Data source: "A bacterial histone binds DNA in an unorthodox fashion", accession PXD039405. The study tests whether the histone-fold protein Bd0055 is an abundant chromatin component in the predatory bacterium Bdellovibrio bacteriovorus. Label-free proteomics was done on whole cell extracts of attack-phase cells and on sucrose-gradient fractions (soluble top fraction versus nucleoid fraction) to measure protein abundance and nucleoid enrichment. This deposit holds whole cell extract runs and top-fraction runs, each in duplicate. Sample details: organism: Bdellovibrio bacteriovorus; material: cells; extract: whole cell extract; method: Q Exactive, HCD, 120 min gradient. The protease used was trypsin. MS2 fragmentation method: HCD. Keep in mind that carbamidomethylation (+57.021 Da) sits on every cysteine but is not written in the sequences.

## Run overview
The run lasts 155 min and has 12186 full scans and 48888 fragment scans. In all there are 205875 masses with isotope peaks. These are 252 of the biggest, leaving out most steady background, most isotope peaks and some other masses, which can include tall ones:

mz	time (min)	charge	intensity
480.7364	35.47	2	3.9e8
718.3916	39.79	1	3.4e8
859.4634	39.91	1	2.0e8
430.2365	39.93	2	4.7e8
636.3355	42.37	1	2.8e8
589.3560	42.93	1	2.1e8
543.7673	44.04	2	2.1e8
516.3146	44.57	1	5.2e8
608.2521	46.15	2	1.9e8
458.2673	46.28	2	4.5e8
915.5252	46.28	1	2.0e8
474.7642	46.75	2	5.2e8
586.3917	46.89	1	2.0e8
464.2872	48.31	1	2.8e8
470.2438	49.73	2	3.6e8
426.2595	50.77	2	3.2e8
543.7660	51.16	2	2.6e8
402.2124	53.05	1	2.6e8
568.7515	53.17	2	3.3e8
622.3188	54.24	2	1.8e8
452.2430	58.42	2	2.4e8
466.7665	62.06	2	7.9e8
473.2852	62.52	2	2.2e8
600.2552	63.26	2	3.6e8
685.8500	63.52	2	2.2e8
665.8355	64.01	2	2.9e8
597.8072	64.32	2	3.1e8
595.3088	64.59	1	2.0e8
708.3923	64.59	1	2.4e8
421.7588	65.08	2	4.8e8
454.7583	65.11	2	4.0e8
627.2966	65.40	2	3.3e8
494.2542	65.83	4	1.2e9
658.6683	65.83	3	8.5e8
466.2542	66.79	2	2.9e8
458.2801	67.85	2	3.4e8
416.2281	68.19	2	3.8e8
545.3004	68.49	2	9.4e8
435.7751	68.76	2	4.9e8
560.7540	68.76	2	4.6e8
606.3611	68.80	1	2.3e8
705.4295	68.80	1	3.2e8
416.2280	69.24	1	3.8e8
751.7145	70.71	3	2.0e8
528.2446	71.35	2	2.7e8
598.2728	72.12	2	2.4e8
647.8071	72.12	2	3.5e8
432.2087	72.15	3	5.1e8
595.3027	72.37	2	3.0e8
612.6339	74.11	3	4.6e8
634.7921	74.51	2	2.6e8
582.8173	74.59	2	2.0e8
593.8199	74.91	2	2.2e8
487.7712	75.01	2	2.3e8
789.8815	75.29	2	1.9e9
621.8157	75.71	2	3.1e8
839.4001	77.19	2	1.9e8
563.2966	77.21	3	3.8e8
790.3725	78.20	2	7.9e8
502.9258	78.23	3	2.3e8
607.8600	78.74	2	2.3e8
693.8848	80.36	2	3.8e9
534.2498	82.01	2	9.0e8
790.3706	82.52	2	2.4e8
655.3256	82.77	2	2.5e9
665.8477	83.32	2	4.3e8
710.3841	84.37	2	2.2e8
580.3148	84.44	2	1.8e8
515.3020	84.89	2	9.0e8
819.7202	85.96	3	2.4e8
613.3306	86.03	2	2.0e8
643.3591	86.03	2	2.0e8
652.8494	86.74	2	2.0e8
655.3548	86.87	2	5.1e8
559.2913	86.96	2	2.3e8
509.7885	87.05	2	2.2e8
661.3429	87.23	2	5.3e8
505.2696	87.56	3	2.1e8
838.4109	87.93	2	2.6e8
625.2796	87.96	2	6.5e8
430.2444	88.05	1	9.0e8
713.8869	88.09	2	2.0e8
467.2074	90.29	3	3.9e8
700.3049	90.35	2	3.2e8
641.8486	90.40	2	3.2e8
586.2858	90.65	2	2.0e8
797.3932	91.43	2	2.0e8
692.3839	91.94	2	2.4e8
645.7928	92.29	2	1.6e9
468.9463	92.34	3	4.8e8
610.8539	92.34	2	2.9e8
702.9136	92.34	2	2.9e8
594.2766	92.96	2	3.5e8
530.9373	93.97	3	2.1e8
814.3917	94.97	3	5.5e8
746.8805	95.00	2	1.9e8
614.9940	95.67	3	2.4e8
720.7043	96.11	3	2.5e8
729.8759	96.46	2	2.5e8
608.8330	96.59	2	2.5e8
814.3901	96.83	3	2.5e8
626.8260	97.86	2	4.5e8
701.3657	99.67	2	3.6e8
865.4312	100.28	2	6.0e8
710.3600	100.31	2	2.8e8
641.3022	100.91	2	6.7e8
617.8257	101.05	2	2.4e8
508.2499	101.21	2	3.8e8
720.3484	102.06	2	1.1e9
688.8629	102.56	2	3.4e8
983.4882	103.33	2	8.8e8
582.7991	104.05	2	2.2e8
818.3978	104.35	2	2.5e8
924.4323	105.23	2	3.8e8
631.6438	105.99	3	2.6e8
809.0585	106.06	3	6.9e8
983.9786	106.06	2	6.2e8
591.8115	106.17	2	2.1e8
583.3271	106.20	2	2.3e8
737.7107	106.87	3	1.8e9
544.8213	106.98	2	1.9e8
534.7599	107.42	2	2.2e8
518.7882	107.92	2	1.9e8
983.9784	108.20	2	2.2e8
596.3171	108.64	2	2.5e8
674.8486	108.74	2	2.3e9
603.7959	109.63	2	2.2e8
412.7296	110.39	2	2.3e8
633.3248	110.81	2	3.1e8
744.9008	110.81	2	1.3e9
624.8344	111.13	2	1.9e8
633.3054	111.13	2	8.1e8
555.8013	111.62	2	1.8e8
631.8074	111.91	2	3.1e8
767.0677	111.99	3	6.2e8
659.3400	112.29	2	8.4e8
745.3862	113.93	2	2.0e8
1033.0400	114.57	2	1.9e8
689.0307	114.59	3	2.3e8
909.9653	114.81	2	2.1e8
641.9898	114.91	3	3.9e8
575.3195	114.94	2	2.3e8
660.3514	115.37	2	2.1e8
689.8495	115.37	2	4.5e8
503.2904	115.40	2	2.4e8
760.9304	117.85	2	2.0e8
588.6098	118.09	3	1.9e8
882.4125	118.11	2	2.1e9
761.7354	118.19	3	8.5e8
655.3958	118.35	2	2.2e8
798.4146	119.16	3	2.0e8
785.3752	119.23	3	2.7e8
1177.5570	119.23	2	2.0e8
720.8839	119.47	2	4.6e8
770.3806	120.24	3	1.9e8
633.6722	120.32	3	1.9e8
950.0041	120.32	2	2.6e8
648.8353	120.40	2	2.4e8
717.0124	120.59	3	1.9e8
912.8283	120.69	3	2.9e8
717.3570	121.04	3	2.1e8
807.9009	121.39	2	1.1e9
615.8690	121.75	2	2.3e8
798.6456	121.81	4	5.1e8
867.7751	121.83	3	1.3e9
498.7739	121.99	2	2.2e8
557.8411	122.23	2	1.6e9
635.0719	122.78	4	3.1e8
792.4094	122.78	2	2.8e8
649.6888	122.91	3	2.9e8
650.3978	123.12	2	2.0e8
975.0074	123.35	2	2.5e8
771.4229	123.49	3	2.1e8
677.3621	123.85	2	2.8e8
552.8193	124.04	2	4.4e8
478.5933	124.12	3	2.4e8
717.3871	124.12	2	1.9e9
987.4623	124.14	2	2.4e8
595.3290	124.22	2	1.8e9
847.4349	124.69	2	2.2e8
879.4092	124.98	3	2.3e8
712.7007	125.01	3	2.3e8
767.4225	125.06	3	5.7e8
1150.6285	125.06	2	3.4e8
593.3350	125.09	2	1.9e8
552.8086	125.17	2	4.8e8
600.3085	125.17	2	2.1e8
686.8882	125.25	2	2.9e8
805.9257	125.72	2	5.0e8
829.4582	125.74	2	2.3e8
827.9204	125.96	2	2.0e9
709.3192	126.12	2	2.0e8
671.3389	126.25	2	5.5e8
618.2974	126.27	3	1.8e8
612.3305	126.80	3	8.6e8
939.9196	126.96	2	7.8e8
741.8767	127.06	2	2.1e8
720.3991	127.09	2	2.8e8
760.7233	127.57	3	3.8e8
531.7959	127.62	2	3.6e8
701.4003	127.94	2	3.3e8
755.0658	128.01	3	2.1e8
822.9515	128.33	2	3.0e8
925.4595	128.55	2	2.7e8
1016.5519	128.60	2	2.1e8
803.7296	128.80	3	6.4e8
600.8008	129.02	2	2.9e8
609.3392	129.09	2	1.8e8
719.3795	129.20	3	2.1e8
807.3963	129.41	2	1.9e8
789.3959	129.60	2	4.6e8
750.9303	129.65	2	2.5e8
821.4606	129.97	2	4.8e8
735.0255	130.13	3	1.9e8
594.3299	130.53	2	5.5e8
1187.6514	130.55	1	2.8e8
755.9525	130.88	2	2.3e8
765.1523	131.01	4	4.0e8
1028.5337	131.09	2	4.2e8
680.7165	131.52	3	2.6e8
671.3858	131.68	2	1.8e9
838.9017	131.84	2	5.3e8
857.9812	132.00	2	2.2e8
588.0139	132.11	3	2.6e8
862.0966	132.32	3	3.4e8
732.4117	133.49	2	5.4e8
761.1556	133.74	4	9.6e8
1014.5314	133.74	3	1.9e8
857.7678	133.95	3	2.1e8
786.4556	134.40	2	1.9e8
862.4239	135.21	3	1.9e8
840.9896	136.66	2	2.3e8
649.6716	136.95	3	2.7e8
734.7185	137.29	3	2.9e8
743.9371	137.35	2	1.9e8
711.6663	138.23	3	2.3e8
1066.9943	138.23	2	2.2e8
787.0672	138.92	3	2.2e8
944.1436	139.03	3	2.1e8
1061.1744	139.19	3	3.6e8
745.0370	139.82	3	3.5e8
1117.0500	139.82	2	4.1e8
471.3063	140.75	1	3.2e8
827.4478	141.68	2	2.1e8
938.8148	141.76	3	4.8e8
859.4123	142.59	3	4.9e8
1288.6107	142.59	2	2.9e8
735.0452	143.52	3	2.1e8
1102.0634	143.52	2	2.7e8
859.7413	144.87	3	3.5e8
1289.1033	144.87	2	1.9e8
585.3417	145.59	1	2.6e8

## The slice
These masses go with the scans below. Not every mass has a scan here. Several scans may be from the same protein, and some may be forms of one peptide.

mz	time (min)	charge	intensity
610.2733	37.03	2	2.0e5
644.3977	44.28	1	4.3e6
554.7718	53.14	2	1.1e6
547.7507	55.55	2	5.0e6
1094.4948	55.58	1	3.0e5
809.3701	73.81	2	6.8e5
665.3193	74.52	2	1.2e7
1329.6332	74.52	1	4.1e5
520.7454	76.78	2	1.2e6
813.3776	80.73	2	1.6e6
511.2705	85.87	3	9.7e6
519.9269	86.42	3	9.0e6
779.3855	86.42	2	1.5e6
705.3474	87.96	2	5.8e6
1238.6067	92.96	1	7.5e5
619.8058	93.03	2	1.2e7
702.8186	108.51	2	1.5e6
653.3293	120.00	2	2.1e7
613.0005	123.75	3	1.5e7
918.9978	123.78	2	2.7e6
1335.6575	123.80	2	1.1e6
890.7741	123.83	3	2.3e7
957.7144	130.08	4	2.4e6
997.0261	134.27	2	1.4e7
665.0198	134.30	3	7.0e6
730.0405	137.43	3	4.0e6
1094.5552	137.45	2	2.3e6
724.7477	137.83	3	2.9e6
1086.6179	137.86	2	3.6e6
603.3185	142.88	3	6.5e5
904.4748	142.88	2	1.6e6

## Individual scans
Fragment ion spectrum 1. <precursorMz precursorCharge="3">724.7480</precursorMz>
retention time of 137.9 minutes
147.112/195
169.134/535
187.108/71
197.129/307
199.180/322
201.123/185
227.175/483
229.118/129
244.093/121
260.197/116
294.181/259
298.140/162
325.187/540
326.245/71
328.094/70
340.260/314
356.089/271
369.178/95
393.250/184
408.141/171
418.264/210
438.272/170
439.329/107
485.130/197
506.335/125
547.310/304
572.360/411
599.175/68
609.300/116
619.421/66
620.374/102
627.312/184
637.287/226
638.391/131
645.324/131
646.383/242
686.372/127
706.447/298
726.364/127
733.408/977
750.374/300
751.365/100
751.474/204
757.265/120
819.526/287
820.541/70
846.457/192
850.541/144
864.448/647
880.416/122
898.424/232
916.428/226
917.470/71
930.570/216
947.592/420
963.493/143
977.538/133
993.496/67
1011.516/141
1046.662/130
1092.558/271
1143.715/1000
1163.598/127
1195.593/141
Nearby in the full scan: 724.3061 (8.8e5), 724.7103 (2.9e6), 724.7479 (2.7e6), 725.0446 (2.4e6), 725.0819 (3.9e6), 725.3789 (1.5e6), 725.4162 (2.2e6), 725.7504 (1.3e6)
Best match: QSVATGTVDGIPVQLSLLVFK
Estimated confidence: high
Protein: Lipoprotein (Bd3410, Q6MHX4)
Marked peaks: {"147.11": "y1", "197.13": "y3++", "294.18": "y2", "298.14": "b3-NH3", "325.19": "int(PVQ)", "326.25": "int(LLV)", "369.18": "b4-NH3", "393.25": "y3", "438.27": "int(IPVQ)", "506.34": "y4", "572.36": "y10++", "619.42": "y5", "627.31": "b7-H2O", "638.39": "int(PVQLSL)", "645.32": "b7", "706.45": "y6", "819.53": "y7", "898.42": "b10-H2O", "916.43": "b10", "930.57": "y8-NH3", "947.59": "y8", "1011.52": "b11-H2O", "1046.66": "y9", "1143.72": "y10"}
Looks chimeric with: ILLVYEDYADLMSVEGTLK, charge 3, m/z 724.71; its peaks: b2 227.18, y2 260.20, b3 340.26, y4 418.26, b4 439.33, y5 547.31, y7 733.41, b7 846.46, y8 864.45, y9 977.54, y10 1092.56, y11 1163.60, b10 1195.59

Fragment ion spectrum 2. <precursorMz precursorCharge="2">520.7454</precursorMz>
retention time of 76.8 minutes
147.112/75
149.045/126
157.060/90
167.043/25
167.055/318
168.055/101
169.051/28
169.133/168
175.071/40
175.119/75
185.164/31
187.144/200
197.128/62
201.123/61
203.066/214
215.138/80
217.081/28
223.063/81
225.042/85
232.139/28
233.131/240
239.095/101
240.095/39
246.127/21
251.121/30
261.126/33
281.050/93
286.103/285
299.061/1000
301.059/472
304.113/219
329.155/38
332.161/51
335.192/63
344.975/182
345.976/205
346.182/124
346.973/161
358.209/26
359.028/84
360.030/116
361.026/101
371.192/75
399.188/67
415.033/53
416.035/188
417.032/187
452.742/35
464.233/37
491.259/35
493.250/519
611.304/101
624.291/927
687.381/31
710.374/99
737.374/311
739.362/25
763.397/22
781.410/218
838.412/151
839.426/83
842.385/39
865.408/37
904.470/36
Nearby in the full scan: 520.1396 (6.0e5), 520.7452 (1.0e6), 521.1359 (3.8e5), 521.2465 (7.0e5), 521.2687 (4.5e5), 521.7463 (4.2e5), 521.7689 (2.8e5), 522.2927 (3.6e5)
Best match: SDTLMFNGR
Estimated confidence: high
Protein: Lipoprotein (Bd3410, Q6MHX4)
Marked peaks: {"175.07": "a2", "175.12": "y1", "203.07": "b2", "232.14": "y2", "286.10": "b3-H2O", "304.11": "b3", "329.16": "y3-NH3", "346.18": "y3", "399.19": "b4-H2O", "493.25": "y4", "624.29": "y5", "737.37": "y6"}

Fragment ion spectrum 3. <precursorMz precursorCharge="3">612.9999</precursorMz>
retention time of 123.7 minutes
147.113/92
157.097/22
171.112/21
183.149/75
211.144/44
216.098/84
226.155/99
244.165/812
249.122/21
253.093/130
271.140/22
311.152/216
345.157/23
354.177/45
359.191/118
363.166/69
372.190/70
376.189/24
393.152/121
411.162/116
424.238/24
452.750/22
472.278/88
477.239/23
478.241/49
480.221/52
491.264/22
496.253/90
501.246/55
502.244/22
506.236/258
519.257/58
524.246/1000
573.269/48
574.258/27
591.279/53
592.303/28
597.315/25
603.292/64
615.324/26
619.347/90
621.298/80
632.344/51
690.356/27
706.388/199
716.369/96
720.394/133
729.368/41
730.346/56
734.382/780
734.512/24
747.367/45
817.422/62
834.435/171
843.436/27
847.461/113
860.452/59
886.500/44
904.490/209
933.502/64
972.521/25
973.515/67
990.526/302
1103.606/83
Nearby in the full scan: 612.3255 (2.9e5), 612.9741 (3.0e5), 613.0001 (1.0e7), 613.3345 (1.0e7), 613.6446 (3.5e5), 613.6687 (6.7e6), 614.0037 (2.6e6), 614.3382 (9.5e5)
Best match: HDGTLPIIGVNTFIDPK
Estimated confidence: high
Protein: Fused isobutyryl-CoA mutase (icmF, Q6MLZ8)
Marked peaks: {"147.11": "y1", "157.10": "int(GV)", "171.11": "int(IG)", "183.15": "int(LP-CO)", "211.14": "int(LP)", "216.10": "int(NT)", "226.16": "y2-H2O", "244.17": "y2", "249.12": "int(TF)", "253.09": "b2", "271.14": "int(GVN)", "311.15": "b6++", "345.16": "int(NTF-H2O)", "359.19": "y3", "363.17": "int(NTF)", "372.19": "int(GVNT)", "376.19": "int(FID)", "393.15": "b4-H2O", "411.16": "b4", "424.24": "b8++", "452.75": "b9++", "472.28": "y4", "496.25": "a5", "506.24": "b5-H2O", "524.25": "b5", "603.29": "b6-H2O", "619.35": "y5", "621.30": "b6", "706.39": "a7", "716.37": "b7-H2O", "720.39": "y6", "734.38": "b7", "834.44": "y7", "847.46": "b8", "904.49": "b9", "933.50": "y8", "972.52": "y9-H2O", "990.53": "y9", "1103.61": "y10"}

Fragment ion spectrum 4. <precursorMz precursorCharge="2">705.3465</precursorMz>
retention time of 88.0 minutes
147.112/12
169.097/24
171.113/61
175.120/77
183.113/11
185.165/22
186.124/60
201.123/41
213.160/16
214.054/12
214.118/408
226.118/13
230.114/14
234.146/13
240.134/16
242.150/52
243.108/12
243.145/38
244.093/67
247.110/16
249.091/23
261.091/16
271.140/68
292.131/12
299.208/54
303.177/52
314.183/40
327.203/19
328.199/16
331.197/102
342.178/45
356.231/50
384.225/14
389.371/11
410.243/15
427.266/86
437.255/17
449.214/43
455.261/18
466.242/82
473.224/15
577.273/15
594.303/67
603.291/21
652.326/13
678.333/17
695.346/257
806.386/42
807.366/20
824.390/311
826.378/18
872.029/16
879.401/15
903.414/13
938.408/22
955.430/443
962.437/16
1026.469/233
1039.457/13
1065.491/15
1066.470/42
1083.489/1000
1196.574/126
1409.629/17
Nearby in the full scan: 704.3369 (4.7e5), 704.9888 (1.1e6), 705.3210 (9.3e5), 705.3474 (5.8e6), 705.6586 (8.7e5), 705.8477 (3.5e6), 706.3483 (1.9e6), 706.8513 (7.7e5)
Best match: GGVLGAMETQYQR
Estimated confidence: high
Protein: Fused isobutyryl-CoA mutase (icmF, Q6MLZ8)
Marked peaks: {"171.11": "int(LG)", "175.12": "y1", "185.17": "int(VL-CO)", "186.12": "a3", "213.16": "int(VL)", "214.12": "b3", "230.11": "int(TQ)", "242.15": "int(LGA)", "261.09": "int(ME)", "292.13": "int(QY)", "299.21": "a4", "303.18": "y2", "327.20": "b4", "356.23": "a5", "384.23": "b5", "427.27": "a6", "437.26": "b6-H2O", "449.21": "y3-NH3", "455.26": "b6", "466.24": "y3", "577.27": "y4-NH3", "594.30": "y4", "695.35": "y5", "806.39": "y6-H2O", "807.37": "y6-NH3", "824.39": "y6", "938.41": "y7-NH3", "955.43": "y7", "1026.47": "y8", "1066.47": "y9-NH3", "1083.49": "y9", "1196.57": "y10"}

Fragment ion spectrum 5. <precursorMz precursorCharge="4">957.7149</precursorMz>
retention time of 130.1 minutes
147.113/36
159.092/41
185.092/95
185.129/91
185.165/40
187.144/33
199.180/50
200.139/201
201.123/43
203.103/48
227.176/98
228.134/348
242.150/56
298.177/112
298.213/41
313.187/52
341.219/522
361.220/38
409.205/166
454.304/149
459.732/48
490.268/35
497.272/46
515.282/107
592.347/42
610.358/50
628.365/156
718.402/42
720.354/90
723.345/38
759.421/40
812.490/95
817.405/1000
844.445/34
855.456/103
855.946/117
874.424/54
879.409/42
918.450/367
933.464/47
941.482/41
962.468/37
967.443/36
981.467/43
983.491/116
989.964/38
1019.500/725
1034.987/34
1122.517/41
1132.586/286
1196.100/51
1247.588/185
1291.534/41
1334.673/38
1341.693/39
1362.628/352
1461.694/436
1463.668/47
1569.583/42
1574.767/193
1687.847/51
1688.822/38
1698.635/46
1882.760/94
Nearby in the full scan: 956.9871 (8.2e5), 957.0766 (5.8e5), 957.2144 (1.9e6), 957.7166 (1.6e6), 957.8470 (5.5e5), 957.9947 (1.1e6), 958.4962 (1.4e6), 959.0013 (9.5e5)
Best match: TTLQALIALYDNCNSLHTNAYDEAITTPTEESVR picked at isotope +3
Estimated confidence: low
Alternative assignments: TTLQALIAIYDNCNSLHTNAYDEAITTPTEESVR picked at isotope +3 [very low]; TTLQALIALYDNCNSLHTN[Deamidated]AYDEAITTPTEESVR picked at isotope +2 [very low]; TTLQALIALYDNCN[Deamidated]SLHTNAYDEAITTPTEESVR picked at isotope +2 [very low]
Protein: Fused isobutyryl-CoA mutase (icmF, Q6MLZ8)
Marked peaks for the first candidate: {"185.09": "b2-H2O", "185.13": "int(AL)", "199.18": "int(LI-CO)", "201.12": "int(SL)", "203.10": "b2", "227.18": "int(LI)", "242.15": "int(LQ)", "298.18": "b3-H2O", "298.21": "int(ALI)", "313.19": "int(LQA)", "361.22": "y3", "409.21": "y7++", "459.73": "y8++", "490.27": "y4", "497.27": "b5-H2O", "515.28": "b5", "610.36": "b6-H2O", "628.37": "b6", "720.35": "y6", "812.49": "b8", "817.41": "y7", "918.45": "y8", "1019.50": "y9", "1132.59": "y10", "1574.77": "b14-NH3"}

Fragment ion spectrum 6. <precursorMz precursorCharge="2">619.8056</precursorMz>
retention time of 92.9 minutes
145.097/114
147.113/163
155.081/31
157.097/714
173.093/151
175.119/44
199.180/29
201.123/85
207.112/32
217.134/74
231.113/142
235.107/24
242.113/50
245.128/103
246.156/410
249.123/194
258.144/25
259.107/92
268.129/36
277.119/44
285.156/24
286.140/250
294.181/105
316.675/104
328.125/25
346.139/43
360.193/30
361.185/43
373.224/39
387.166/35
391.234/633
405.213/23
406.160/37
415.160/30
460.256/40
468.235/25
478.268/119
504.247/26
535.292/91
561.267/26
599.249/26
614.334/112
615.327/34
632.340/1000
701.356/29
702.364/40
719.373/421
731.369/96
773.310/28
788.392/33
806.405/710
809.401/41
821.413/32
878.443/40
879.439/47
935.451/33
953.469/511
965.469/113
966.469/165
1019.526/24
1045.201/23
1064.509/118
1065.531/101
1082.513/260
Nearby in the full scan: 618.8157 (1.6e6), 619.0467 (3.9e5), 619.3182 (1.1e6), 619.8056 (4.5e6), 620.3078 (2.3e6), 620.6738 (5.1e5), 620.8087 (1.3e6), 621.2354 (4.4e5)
Best match: GVEFSSPGSPFK
Estimated confidence: high
Protein: Lipoprotein (Bd3410, Q6MHX4)
Marked peaks: {"147.11": "y1", "155.08": "int(PG)", "157.10": "b2", "207.11": "int(FS-CO)", "217.13": "int(PF-CO)", "235.11": "int(FS)", "242.11": "int(SPG)", "245.13": "int(PF)", "249.12": "int(EF-CO)", "258.14": "a3", "259.11": "int(EF-H2O)", "268.13": "b3-H2O", "277.12": "int(EF)", "286.14": "b3", "294.18": "y2", "316.68": "y6++", "360.19": "y7++", "373.22": "y3-H2O", "391.23": "y3", "460.26": "y4-H2O", "468.24": "y9-H2O++", "478.27": "y4", "535.29": "y5", "614.33": "y6-H2O", "632.34": "y6", "701.36": "y7-H2O", "719.37": "y7", "788.39": "y8-H2O", "806.41": "y8", "953.47": "y9", "1064.51": "y10-H2O", "1082.51": "y10"}

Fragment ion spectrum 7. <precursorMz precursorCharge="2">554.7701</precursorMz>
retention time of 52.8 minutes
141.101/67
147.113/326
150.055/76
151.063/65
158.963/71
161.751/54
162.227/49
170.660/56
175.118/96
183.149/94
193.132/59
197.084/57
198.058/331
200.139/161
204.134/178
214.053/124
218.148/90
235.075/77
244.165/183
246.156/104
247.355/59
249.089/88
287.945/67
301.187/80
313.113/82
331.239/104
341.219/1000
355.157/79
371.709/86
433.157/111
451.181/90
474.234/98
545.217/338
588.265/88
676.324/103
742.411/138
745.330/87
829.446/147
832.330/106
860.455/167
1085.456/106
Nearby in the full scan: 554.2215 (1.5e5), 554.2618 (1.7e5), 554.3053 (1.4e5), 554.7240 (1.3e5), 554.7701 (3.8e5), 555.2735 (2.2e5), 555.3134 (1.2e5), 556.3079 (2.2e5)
Best match: TM[Oxidation]AADYVPPK
Estimated confidence: fairly high
Protein: Fused isobutyryl-CoA mutase (icmF, Q6MLZ8)
Marked peaks: {"147.11": "y1", "244.17": "y2", "249.09": "b2", "341.22": "y3", "860.46": "y8"}

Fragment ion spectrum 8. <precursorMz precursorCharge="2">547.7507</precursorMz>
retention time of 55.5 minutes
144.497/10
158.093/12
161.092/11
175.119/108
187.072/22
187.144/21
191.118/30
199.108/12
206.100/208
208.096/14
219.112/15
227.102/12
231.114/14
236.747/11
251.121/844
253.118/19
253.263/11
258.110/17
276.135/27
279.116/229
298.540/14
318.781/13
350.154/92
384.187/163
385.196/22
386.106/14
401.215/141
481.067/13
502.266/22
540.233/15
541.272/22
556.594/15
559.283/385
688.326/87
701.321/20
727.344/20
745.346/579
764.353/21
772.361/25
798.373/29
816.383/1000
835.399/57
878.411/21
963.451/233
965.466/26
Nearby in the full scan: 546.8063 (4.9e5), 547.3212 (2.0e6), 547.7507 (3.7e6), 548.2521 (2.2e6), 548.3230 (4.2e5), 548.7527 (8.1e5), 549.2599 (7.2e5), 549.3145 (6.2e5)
Best match: MFAGEGTPER
Estimated confidence: high
Protein: Fused isobutyryl-CoA mutase (icmF, Q6MLZ8)
Marked peaks: {"158.09": "y1-NH3", "175.12": "y1", "187.07": "int(GE)", "191.12": "int(FA-CO)", "199.11": "int(TP)", "219.11": "int(FA)", "227.10": "int(PE)", "251.12": "a2", "258.11": "int(AGE)", "276.14": "int(FAG)", "279.12": "b2", "350.15": "b3", "384.19": "y3-NH3", "401.22": "y3", "502.27": "y4", "541.27": "y5-H2O", "559.28": "y5", "688.33": "y6", "727.34": "y7-H2O", "745.35": "y7", "798.37": "y8-H2O", "816.38": "y8", "963.45": "y9"}

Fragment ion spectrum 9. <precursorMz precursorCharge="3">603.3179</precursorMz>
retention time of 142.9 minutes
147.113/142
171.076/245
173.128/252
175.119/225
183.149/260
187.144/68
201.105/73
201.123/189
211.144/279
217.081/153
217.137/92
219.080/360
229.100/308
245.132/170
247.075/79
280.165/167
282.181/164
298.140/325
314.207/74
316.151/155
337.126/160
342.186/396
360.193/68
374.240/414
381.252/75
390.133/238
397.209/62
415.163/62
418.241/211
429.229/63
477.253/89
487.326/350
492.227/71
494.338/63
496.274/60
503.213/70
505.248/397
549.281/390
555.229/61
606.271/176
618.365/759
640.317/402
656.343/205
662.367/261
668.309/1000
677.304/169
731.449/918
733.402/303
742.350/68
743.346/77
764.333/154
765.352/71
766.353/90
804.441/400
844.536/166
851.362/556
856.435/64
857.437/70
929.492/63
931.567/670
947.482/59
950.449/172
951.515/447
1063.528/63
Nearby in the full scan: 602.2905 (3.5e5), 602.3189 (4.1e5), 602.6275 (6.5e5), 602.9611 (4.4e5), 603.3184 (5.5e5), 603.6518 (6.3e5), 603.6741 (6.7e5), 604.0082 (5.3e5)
Best match: DTVLSGGNIFAALMTAAR
Estimated confidence: high
Protein: Fused isobutyryl-CoA mutase (icmF, Q6MLZ8)
Marked peaks: {"175.12": "y1", "217.08": "b2", "298.14": "b3-H2O", "314.21": "int(TVL)", "316.15": "b3", "418.24": "y4", "429.23": "b4", "549.28": "y5", "662.37": "y6", "733.40": "y7", "804.44": "y8", "857.44": "b9", "951.52": "y9"}

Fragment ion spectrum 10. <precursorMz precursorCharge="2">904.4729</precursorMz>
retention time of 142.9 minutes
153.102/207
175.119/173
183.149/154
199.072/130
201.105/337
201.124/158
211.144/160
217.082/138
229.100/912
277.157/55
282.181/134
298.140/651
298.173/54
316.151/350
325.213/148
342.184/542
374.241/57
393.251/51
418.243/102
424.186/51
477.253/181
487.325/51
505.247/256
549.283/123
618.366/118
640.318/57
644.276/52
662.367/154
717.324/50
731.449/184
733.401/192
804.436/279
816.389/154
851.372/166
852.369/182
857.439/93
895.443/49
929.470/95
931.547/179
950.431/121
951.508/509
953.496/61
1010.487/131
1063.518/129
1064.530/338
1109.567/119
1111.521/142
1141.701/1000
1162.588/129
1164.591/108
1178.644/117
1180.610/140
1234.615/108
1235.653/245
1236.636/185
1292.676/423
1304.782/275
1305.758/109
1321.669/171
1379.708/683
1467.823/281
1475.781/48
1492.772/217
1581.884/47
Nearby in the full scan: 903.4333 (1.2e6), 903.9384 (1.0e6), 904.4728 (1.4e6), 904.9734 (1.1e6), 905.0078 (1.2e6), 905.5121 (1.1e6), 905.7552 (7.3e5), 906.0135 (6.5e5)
Same neutral mass as scan 9, in a different charge state and at about the same time. Recurring here: that scan's b9, y1, y4, y5, y6, y7, y8 and y9.
Best match: DTVLSGGNIFAALMTAAR
Estimated confidence: high
Protein: Fused isobutyryl-CoA mutase (icmF, Q6MLZ8)
Marked peaks: {"175.12": "y1", "199.07": "b2-H2O", "217.08": "b2", "298.14": "b3-H2O", "316.15": "b3", "418.24": "y4", "549.28": "y5", "662.37": "y6", "733.40": "y7", "804.44": "y8", "857.44": "b9", "951.51": "y9", "1178.64": "y11", "1235.65": "y12", "1292.68": "y13", "1379.71": "y14", "1475.78": "y15-NH3", "1492.77": "y15"}

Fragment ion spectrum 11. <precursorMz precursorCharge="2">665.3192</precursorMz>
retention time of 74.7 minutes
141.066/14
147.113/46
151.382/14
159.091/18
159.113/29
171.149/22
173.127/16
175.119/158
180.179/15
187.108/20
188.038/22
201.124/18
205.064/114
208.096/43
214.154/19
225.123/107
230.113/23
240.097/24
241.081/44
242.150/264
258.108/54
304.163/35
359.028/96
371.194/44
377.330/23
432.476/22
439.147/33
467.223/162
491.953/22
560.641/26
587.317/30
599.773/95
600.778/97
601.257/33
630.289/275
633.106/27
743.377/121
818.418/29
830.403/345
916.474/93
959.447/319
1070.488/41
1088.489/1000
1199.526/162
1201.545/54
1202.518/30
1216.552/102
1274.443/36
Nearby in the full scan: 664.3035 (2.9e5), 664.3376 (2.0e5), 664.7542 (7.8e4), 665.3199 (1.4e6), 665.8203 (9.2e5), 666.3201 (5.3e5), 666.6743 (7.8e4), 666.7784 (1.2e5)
Best match: IQEESLYYER
Estimated confidence: high
Protein: Fused isobutyryl-CoA mutase (icmF, Q6MLZ8)
Marked peaks: {"173.13": "int(SL-CO)", "175.12": "y1", "201.12": "int(SL)", "214.15": "a2", "225.12": "b2-NH3", "230.11": "int(QE-CO)", "240.10": "int(QE-H2O)", "242.15": "b2", "258.11": "int(QE)", "304.16": "y2", "371.19": "b3", "467.22": "y3", "599.77": "y9-H2O++", "630.29": "y4", "743.38": "y5", "830.40": "y6", "959.45": "y7", "1070.49": "y8-H2O", "1088.49": "y8", "1199.53": "y9-NH3", "1216.55": "y9"}

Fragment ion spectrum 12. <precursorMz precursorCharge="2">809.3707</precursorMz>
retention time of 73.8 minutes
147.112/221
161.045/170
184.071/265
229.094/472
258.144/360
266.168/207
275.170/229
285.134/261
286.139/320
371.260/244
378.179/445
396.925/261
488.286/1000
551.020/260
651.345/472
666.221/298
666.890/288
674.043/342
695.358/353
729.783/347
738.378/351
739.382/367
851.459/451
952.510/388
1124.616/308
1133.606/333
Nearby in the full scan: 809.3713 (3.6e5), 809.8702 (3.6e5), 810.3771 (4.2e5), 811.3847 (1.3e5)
Best match: NNCNYTLSYGGVQK
Estimated confidence: high
Protein: Lipoprotein (Bd3410, Q6MHX4)
Marked peaks: {"147.11": "y1", "229.09": "b2", "258.14": "y2-NH3", "275.17": "y2", "488.29": "y5", "651.35": "y6", "666.22": "b5", "738.38": "y7", "851.46": "y8", "952.51": "y9"}

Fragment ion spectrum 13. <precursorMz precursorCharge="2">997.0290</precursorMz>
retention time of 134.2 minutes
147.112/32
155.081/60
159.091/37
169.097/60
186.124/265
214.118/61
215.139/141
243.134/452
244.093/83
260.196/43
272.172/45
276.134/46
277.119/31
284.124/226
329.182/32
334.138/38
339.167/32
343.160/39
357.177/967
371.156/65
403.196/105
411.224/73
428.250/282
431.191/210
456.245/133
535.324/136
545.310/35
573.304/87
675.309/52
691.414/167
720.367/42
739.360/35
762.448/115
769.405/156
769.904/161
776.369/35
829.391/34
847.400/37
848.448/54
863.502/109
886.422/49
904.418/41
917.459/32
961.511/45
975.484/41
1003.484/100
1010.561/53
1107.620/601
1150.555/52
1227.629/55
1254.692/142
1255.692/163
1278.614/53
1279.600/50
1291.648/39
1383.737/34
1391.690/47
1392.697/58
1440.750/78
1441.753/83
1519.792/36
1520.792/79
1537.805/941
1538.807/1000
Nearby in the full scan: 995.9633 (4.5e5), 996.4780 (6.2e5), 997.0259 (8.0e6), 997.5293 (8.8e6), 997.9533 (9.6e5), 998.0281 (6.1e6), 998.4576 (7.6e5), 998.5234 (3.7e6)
Best match: LENVPGEFPFTAGVFQLK
Estimated confidence: high
Protein: Fused isobutyryl-CoA mutase (icmF, Q6MLZ8)
Marked peaks: {"147.11": "y1", "155.08": "int(PG)", "186.12": "int(NV-CO)", "214.12": "int(NV)", "215.14": "a2", "243.13": "b2", "244.09": "int(EN)", "260.20": "y2", "276.13": "int(FQ)", "277.12": "int(EF)", "284.12": "int(PGE)", "329.18": "a3", "334.14": "int(GEF)", "339.17": "b3-H2O", "343.16": "int(ENV)", "357.18": "b3", "428.25": "a4", "431.19": "int(PGEF)", "456.25": "b4", "535.32": "y4", "545.31": "y10-H2O++", "573.30": "int(PFTAGV)", "675.31": "int(PGEFPF)", "691.41": "y6", "739.36": "b7", "762.45": "y7", "769.41": "y14++", "769.90": "y14++ iso1", "863.50": "y8", "886.42": "b8", "1010.56": "y9", "1107.62": "y10", "1254.69": "y11", "1255.69": "y11 iso1", "1383.74": "y12", "1440.75": "y13", "1441.75": "y13 iso1", "1519.79": "y14-H2O", "1520.79": "y14-NH3", "1537.81": "y14", "1538.81": "y14 iso1"}

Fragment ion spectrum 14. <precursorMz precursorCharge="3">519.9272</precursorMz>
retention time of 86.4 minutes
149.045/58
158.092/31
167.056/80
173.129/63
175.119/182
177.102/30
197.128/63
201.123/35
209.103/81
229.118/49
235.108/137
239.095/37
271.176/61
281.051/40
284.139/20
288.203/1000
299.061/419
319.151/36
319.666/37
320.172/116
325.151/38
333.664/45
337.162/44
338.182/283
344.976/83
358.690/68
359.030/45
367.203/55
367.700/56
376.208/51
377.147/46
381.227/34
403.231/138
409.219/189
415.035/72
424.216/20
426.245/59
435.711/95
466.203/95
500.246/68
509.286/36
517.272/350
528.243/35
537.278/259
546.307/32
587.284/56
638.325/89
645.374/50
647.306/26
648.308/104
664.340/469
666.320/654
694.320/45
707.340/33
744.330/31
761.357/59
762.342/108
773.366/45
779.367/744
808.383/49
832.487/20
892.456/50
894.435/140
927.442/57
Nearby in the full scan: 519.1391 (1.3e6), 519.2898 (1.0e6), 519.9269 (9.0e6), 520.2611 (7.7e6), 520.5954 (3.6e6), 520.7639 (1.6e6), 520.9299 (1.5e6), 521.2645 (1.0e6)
Best match: SLHAQEIDFNDIR
Estimated confidence: high
Protein: Fused isobutyryl-CoA mutase (icmF, Q6MLZ8)
Marked peaks: {"158.09": "y1-NH3", "173.13": "a2", "175.12": "y1", "201.12": "b2", "209.10": "int(HA)", "229.12": "int(ID)", "271.18": "y2-NH3", "288.20": "y2", "320.17": "b3-H2O", "325.15": "b6-NH3++", "333.66": "b6++", "337.16": "int(HAQ)", "338.18": "b3", "377.15": "int(DFN)", "381.23": "a4", "403.23": "y3", "409.22": "b4", "466.20": "int(HAQE)", "500.25": "y4-NH3", "509.29": "a5", "517.27": "y4", "537.28": "b5", "638.33": "a6", "648.31": "b6-H2O", "664.34": "y5", "666.32": "b6", "761.36": "y6-H2O", "762.34": "y6-NH3", "779.37": "y6", "892.46": "y7", "894.44": "b8"}
Looks chimeric with: IGPWYYNK, charge 2, m/z 520.76; its peaks: y3 424.22, y4 587.28, y5 773.37, y7 927.44

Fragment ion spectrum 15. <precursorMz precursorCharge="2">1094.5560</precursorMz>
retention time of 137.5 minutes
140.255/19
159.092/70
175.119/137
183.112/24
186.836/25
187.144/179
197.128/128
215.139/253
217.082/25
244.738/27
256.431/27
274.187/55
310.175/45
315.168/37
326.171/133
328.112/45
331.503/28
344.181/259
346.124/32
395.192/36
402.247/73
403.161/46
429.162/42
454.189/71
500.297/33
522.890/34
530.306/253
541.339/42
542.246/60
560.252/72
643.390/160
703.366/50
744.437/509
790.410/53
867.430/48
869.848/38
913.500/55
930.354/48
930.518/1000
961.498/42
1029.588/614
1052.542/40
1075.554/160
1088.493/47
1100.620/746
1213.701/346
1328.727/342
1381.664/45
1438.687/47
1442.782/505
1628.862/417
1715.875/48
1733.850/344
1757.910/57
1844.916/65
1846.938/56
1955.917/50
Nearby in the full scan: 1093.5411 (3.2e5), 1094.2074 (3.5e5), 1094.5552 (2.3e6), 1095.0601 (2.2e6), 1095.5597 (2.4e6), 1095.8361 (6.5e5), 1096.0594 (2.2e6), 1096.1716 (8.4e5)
Best match: LTESEWNDLAVWTLQQVR
Estimated confidence: high
Protein: Fused isobutyryl-CoA mutase (icmF, Q6MLZ8)
Marked peaks: {"159.09": "immonium W", "175.12": "y1", "187.14": "a2", "197.13": "b2-H2O", "215.14": "b2", "217.08": "int(ES)", "274.19": "y2", "326.17": "b3-H2O", "328.11": "int(ESE-H2O)", "344.18": "b3", "346.12": "int(ESE)", "402.25": "y3", "403.16": "int(SEW)", "530.31": "y4", "542.25": "b5-H2O", "560.25": "b5", "643.39": "y5", "744.44": "y6", "913.50": "y7-NH3", "930.52": "y7", "1029.59": "y8", "1088.49": "b9", "1100.62": "y9", "1213.70": "y10", "1328.73": "y11", "1442.78": "y12", "1628.86": "y13", "1757.91": "y14", "1844.92": "y15"}

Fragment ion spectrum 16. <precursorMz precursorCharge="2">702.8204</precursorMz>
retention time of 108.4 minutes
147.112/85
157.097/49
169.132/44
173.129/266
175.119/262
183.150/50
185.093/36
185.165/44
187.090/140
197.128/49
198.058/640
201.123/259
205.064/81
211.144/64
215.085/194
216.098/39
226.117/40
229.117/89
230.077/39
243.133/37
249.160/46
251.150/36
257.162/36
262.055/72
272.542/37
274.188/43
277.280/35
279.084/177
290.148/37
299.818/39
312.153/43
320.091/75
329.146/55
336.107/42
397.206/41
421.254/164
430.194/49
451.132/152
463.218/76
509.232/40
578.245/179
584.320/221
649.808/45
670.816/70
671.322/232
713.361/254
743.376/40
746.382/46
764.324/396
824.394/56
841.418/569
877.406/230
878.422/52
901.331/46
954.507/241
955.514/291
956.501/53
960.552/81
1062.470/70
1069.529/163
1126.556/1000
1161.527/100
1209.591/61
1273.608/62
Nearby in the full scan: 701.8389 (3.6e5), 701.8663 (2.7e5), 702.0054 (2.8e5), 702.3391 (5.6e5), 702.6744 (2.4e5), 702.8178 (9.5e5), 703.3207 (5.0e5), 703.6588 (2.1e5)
Best match: MM[Oxidation]GDIQEYFVR
Estimated confidence: medium
Alternative assignments: M[Oxidation]MGDIQEYFVR [very low]
Same sequence; the site is what is uncertain.
Protein: Fused isobutyryl-CoA mutase (icmF, Q6MLZ8)
Marked peaks for the first candidate: {"175.12": "y1", "201.12": "int(DI-CO)", "205.06": "int(M[Oxidation]G)", "215.09": "b2-CH4SO", "229.12": "int(DI)", "257.16": "y2-NH3", "274.19": "y2", "279.08": "b2", "320.09": "int(M[Oxidation]GD)", "336.11": "b3", "421.25": "y3", "451.13": "b4", "584.32": "y4", "670.82": "p-CH4SO++", "713.36": "y5", "824.39": "y6-NH3", "841.42": "y6", "954.51": "y7", "955.51": "y7 iso1", "1069.53": "y8", "1126.56": "y9", "1209.59": "y10-CH4SO", "1273.61": "y10"}

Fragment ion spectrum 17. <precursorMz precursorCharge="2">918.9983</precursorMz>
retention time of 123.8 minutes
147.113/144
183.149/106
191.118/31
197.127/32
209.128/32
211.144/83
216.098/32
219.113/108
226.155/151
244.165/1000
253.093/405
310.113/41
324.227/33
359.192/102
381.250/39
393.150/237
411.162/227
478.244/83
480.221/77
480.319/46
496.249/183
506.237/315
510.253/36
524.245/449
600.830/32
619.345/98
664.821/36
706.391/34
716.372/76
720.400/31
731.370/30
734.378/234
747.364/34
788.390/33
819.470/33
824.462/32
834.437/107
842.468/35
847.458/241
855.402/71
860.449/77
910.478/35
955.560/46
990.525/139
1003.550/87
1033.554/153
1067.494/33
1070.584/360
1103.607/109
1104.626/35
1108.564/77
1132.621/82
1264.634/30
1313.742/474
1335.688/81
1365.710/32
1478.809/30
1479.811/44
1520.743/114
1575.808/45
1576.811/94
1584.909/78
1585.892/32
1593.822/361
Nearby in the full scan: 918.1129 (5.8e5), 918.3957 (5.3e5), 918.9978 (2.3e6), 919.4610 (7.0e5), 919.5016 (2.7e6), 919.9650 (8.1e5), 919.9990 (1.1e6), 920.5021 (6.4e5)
Same neutral mass as scan 3, in a different charge state and at about the same time. Recurring here: scan 3's y1, y2, y3, y5, y6, y7, y9 and y10.
Best match: HDGTLPIIGVNTFIDPK
Estimated confidence: high
Protein: Fused isobutyryl-CoA mutase (icmF, Q6MLZ8)
Marked peaks: {"147.11": "y1", "183.15": "int(LP-CO)", "211.14": "int(LP)", "216.10": "int(NT)", "226.16": "y2-H2O", "244.17": "y2", "253.09": "b2", "310.11": "b3", "324.23": "int(LPI)", "359.19": "y3", "381.25": "int(PIIG)", "393.15": "b4-H2O", "411.16": "b4", "480.32": "int(PIIGV)", "496.25": "a5", "506.24": "b5-H2O", "524.25": "b5", "600.83": "b12-H2O++", "619.35": "y5", "706.39": "a7", "716.37": "b7-H2O", "720.40": "y6", "734.38": "b7", "819.47": "a8", "834.44": "y7", "847.46": "b8", "910.48": "p-NH3++", "990.53": "y9", "1003.55": "b10", "1103.61": "y10", "1313.74": "y12", "1365.71": "b13", "1478.81": "b14", "1479.81": "b14 iso1", "1575.81": "b15-H2O", "1576.81": "b15-NH3", "1584.91": "y15", "1593.82": "b15"}

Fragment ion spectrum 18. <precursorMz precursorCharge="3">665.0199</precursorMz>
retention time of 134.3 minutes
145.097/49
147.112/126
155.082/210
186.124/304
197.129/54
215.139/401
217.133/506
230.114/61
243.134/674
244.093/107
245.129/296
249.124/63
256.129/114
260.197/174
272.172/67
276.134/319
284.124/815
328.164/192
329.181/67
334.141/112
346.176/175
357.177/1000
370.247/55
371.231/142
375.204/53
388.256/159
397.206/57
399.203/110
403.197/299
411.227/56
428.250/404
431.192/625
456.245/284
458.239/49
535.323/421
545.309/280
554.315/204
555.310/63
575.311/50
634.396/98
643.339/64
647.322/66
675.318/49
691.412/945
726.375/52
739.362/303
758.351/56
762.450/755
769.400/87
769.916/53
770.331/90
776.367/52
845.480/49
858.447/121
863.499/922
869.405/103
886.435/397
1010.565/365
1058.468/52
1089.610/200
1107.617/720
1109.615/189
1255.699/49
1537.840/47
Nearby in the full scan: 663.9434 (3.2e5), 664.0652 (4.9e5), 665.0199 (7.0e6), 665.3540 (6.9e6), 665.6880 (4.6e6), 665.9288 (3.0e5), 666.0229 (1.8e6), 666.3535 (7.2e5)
Same neutral mass as scan 13, at another charge and at about the same time. Shared peaks include scan 13's y2, y4, y6, y7, y8, y9, y10 and y14++.
Best match: LENVPGEFPFTAGVFQLK
Estimated confidence: high
Protein: Fused isobutyryl-CoA mutase (icmF, Q6MLZ8)
Marked peaks: {"147.11": "y1", "155.08": "int(PG)", "197.13": "int(VP)", "215.14": "a2", "217.13": "int(FP-CO)", "230.11": "int(TAG)", "243.13": "b2", "244.09": "int(EN)", "245.13": "int(FP)", "249.12": "int(FT)", "260.20": "y2", "276.13": "int(FQ)", "284.12": "int(PGE)", "328.16": "int(PFT-H2O)", "329.18": "a3", "334.14": "int(GEF)", "346.18": "int(PFT)", "357.18": "b3", "370.25": "y3-H2O", "371.23": "y3-NH3", "375.20": "int(VFQ)", "388.26": "y3", "428.25": "a4", "431.19": "int(PGEF)", "456.25": "b4", "535.32": "y4", "545.31": "y10-H2O++", "554.32": "y10++", "634.40": "y5", "675.32": "int(PGEFPF)", "691.41": "y6", "739.36": "b7", "762.45": "y7", "769.40": "y14++", "845.48": "y8-H2O", "863.50": "y8", "869.41": "b8-NH3", "886.44": "b8", "1010.57": "y9", "1089.61": "y10-H2O", "1107.62": "y10"}

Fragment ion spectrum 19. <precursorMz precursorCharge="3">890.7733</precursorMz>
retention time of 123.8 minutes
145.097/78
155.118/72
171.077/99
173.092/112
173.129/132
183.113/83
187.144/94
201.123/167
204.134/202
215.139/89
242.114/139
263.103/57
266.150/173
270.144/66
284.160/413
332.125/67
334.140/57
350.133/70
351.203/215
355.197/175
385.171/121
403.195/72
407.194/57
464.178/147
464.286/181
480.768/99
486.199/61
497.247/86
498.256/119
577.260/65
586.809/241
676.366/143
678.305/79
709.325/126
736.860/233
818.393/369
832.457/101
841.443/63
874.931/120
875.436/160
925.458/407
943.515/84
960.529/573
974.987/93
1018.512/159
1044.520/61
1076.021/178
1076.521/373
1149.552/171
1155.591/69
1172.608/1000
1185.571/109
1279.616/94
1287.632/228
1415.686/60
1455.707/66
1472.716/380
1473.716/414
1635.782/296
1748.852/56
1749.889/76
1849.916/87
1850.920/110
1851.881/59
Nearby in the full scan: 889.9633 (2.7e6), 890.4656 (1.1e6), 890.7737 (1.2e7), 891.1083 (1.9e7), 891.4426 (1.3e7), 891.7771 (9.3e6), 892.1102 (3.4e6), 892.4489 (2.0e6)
Best match: LSTAFDSVTLYGQDPDQRPDIFGK
Estimated confidence: high
Protein: Fused isobutyryl-CoA mutase (icmF, Q6MLZ8)
Marked peaks: {"145.10": "int(TA-CO)", "173.09": "int(TA)", "173.13": "a2", "183.11": "b2-H2O", "187.14": "int(TL-CO)", "201.12": "b2", "204.13": "y2", "215.14": "int(TL)", "263.10": "int(FD)", "284.16": "b3-H2O", "332.13": "int(FDS-H2O)", "334.14": "int(AFD)", "350.13": "int(FDS)", "351.20": "y3", "355.20": "b4-H2O", "407.19": "int(STAF)", "464.18": "int(YGQD)", "464.29": "y4", "480.77": "y8++", "497.25": "int(PDQR)", "586.81": "y10++", "676.37": "y6", "709.33": "int(PDQRPD)", "736.86": "y13++", "818.39": "y14++", "832.46": "y7", "874.93": "y15++", "875.44": "y15++ iso1", "925.46": "y16++", "960.53": "y8", "974.99": "y17++", "1018.51": "y18++", "1076.02": "y19++", "1076.52": "y19++ iso1", "1149.55": "y20++", "1155.59": "y10-NH3", "1172.61": "y10", "1287.63": "y11", "1415.69": "y12", "1455.71": "y13-NH3", "1472.72": "y13", "1473.72": "y13 iso1", "1635.78": "y14", "1748.85": "y15", "1849.92": "y16", "1850.92": "y16 iso1"}

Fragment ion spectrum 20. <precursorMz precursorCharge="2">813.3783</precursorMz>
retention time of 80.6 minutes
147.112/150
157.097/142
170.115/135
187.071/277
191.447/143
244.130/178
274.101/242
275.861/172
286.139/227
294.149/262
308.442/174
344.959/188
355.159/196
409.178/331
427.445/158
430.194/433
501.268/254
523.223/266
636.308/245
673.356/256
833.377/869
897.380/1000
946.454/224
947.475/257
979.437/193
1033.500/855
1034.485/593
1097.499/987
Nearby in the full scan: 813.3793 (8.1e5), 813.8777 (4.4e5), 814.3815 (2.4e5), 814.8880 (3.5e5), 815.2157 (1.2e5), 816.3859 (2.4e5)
Best match: VGESGVSICTLNDM[Oxidation]K
Estimated confidence: high
Protein: Fused isobutyryl-CoA mutase (icmF, Q6MLZ8)
Marked peaks: {"147.11": "y1", "157.10": "b2", "187.07": "int(GE)", "244.13": "int(SGV)", "274.10": "int(GES)", "286.14": "b3", "294.15": "y2", "355.16": "b4-H2O", "409.18": "y3", "430.19": "b5", "523.22": "y4", "636.31": "y5", "673.36": "y6-CH4SO", "897.38": "y7", "1033.50": "y9-CH4SO", "1097.50": "y9"}

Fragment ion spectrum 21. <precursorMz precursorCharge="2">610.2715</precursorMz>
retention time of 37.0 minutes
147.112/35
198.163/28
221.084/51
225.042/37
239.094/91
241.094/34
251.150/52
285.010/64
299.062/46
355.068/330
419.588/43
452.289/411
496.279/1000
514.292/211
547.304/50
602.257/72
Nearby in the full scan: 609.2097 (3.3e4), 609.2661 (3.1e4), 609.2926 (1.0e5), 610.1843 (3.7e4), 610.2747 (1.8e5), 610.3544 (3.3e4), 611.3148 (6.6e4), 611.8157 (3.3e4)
Best match: no peptide assigned

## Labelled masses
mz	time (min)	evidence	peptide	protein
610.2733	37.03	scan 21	not assigned	-
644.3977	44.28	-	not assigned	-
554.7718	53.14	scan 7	TM[Oxidation]AADYVPPK	icmF
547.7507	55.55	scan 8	MFAGEGTPER	icmF
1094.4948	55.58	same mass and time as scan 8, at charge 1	MFAGEGTPER	icmF
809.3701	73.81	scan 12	NNCNYTLSYGGVQK	Lipoprotein (Q6MHX4)
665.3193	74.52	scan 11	IQEESLYYER	icmF
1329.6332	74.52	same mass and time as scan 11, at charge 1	IQEESLYYER	icmF
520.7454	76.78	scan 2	SDTLMFNGR	Lipoprotein (Q6MHX4)
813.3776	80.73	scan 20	VGESGVSICTLNDM[Oxidation]K	icmF
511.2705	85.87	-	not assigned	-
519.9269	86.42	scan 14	SLHAQEIDFNDIR	icmF
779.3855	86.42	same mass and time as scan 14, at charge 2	SLHAQEIDFNDIR	icmF
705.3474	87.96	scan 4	GGVLGAMETQYQR	icmF
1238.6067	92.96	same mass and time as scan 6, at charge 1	GVEFSSPGSPFK	Lipoprotein (Q6MHX4)
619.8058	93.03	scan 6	GVEFSSPGSPFK	Lipoprotein (Q6MHX4)
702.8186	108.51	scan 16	MM[Oxidation]GDIQEYFVR (site uncertain)	icmF
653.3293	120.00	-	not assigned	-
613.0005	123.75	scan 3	HDGTLPIIGVNTFIDPK	icmF
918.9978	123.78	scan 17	HDGTLPIIGVNTFIDPK	icmF
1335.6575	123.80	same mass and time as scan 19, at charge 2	LSTAFDSVTLYGQDPDQRPDIFGK	icmF
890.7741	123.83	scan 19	LSTAFDSVTLYGQDPDQRPDIFGK	icmF
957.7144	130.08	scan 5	TTLQALIALYDNCNSLHTNAYDEAITTPTEESVR picked at isotope +3 (I or L uncertain)	icmF
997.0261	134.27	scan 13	LENVPGEFPFTAGVFQLK	icmF
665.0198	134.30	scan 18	LENVPGEFPFTAGVFQLK	icmF
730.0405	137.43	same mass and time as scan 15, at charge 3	LTESEWNDLAVWTLQQVR	icmF
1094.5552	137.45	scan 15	LTESEWNDLAVWTLQQVR	icmF
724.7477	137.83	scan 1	QSVATGTVDGIPVQLSLLVFK	Lipoprotein (Q6MHX4)
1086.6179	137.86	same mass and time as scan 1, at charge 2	QSVATGTVDGIPVQLSLLVFK	Lipoprotein (Q6MHX4)
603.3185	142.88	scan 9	DTVLSGGNIFAALMTAAR	icmF
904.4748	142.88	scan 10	DTVLSGGNIFAALMTAAR	icmF

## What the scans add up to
- Scans 1, 2, 6 and 12: 4 peptides of Lipoprotein (Bd3410, Q6MHX4). These scans cover residues 35-46, 97-105, 109-129 and 131-144 of its 163 residues.
- Scans 3, 4, 5, 7, 8, 9, 10, 11, 13, 14, 15, 16, 17, 18, 19 and 20: 13 peptides of Fused isobutyryl-CoA mutase (icmF, Q6MLZ8). These scans cover residues 554-571, 580-589, 606-644, 694-711, 738-748, 853-899, 949-961, 964-973, 976-1002 and 1040-1057 of its 1079 residues.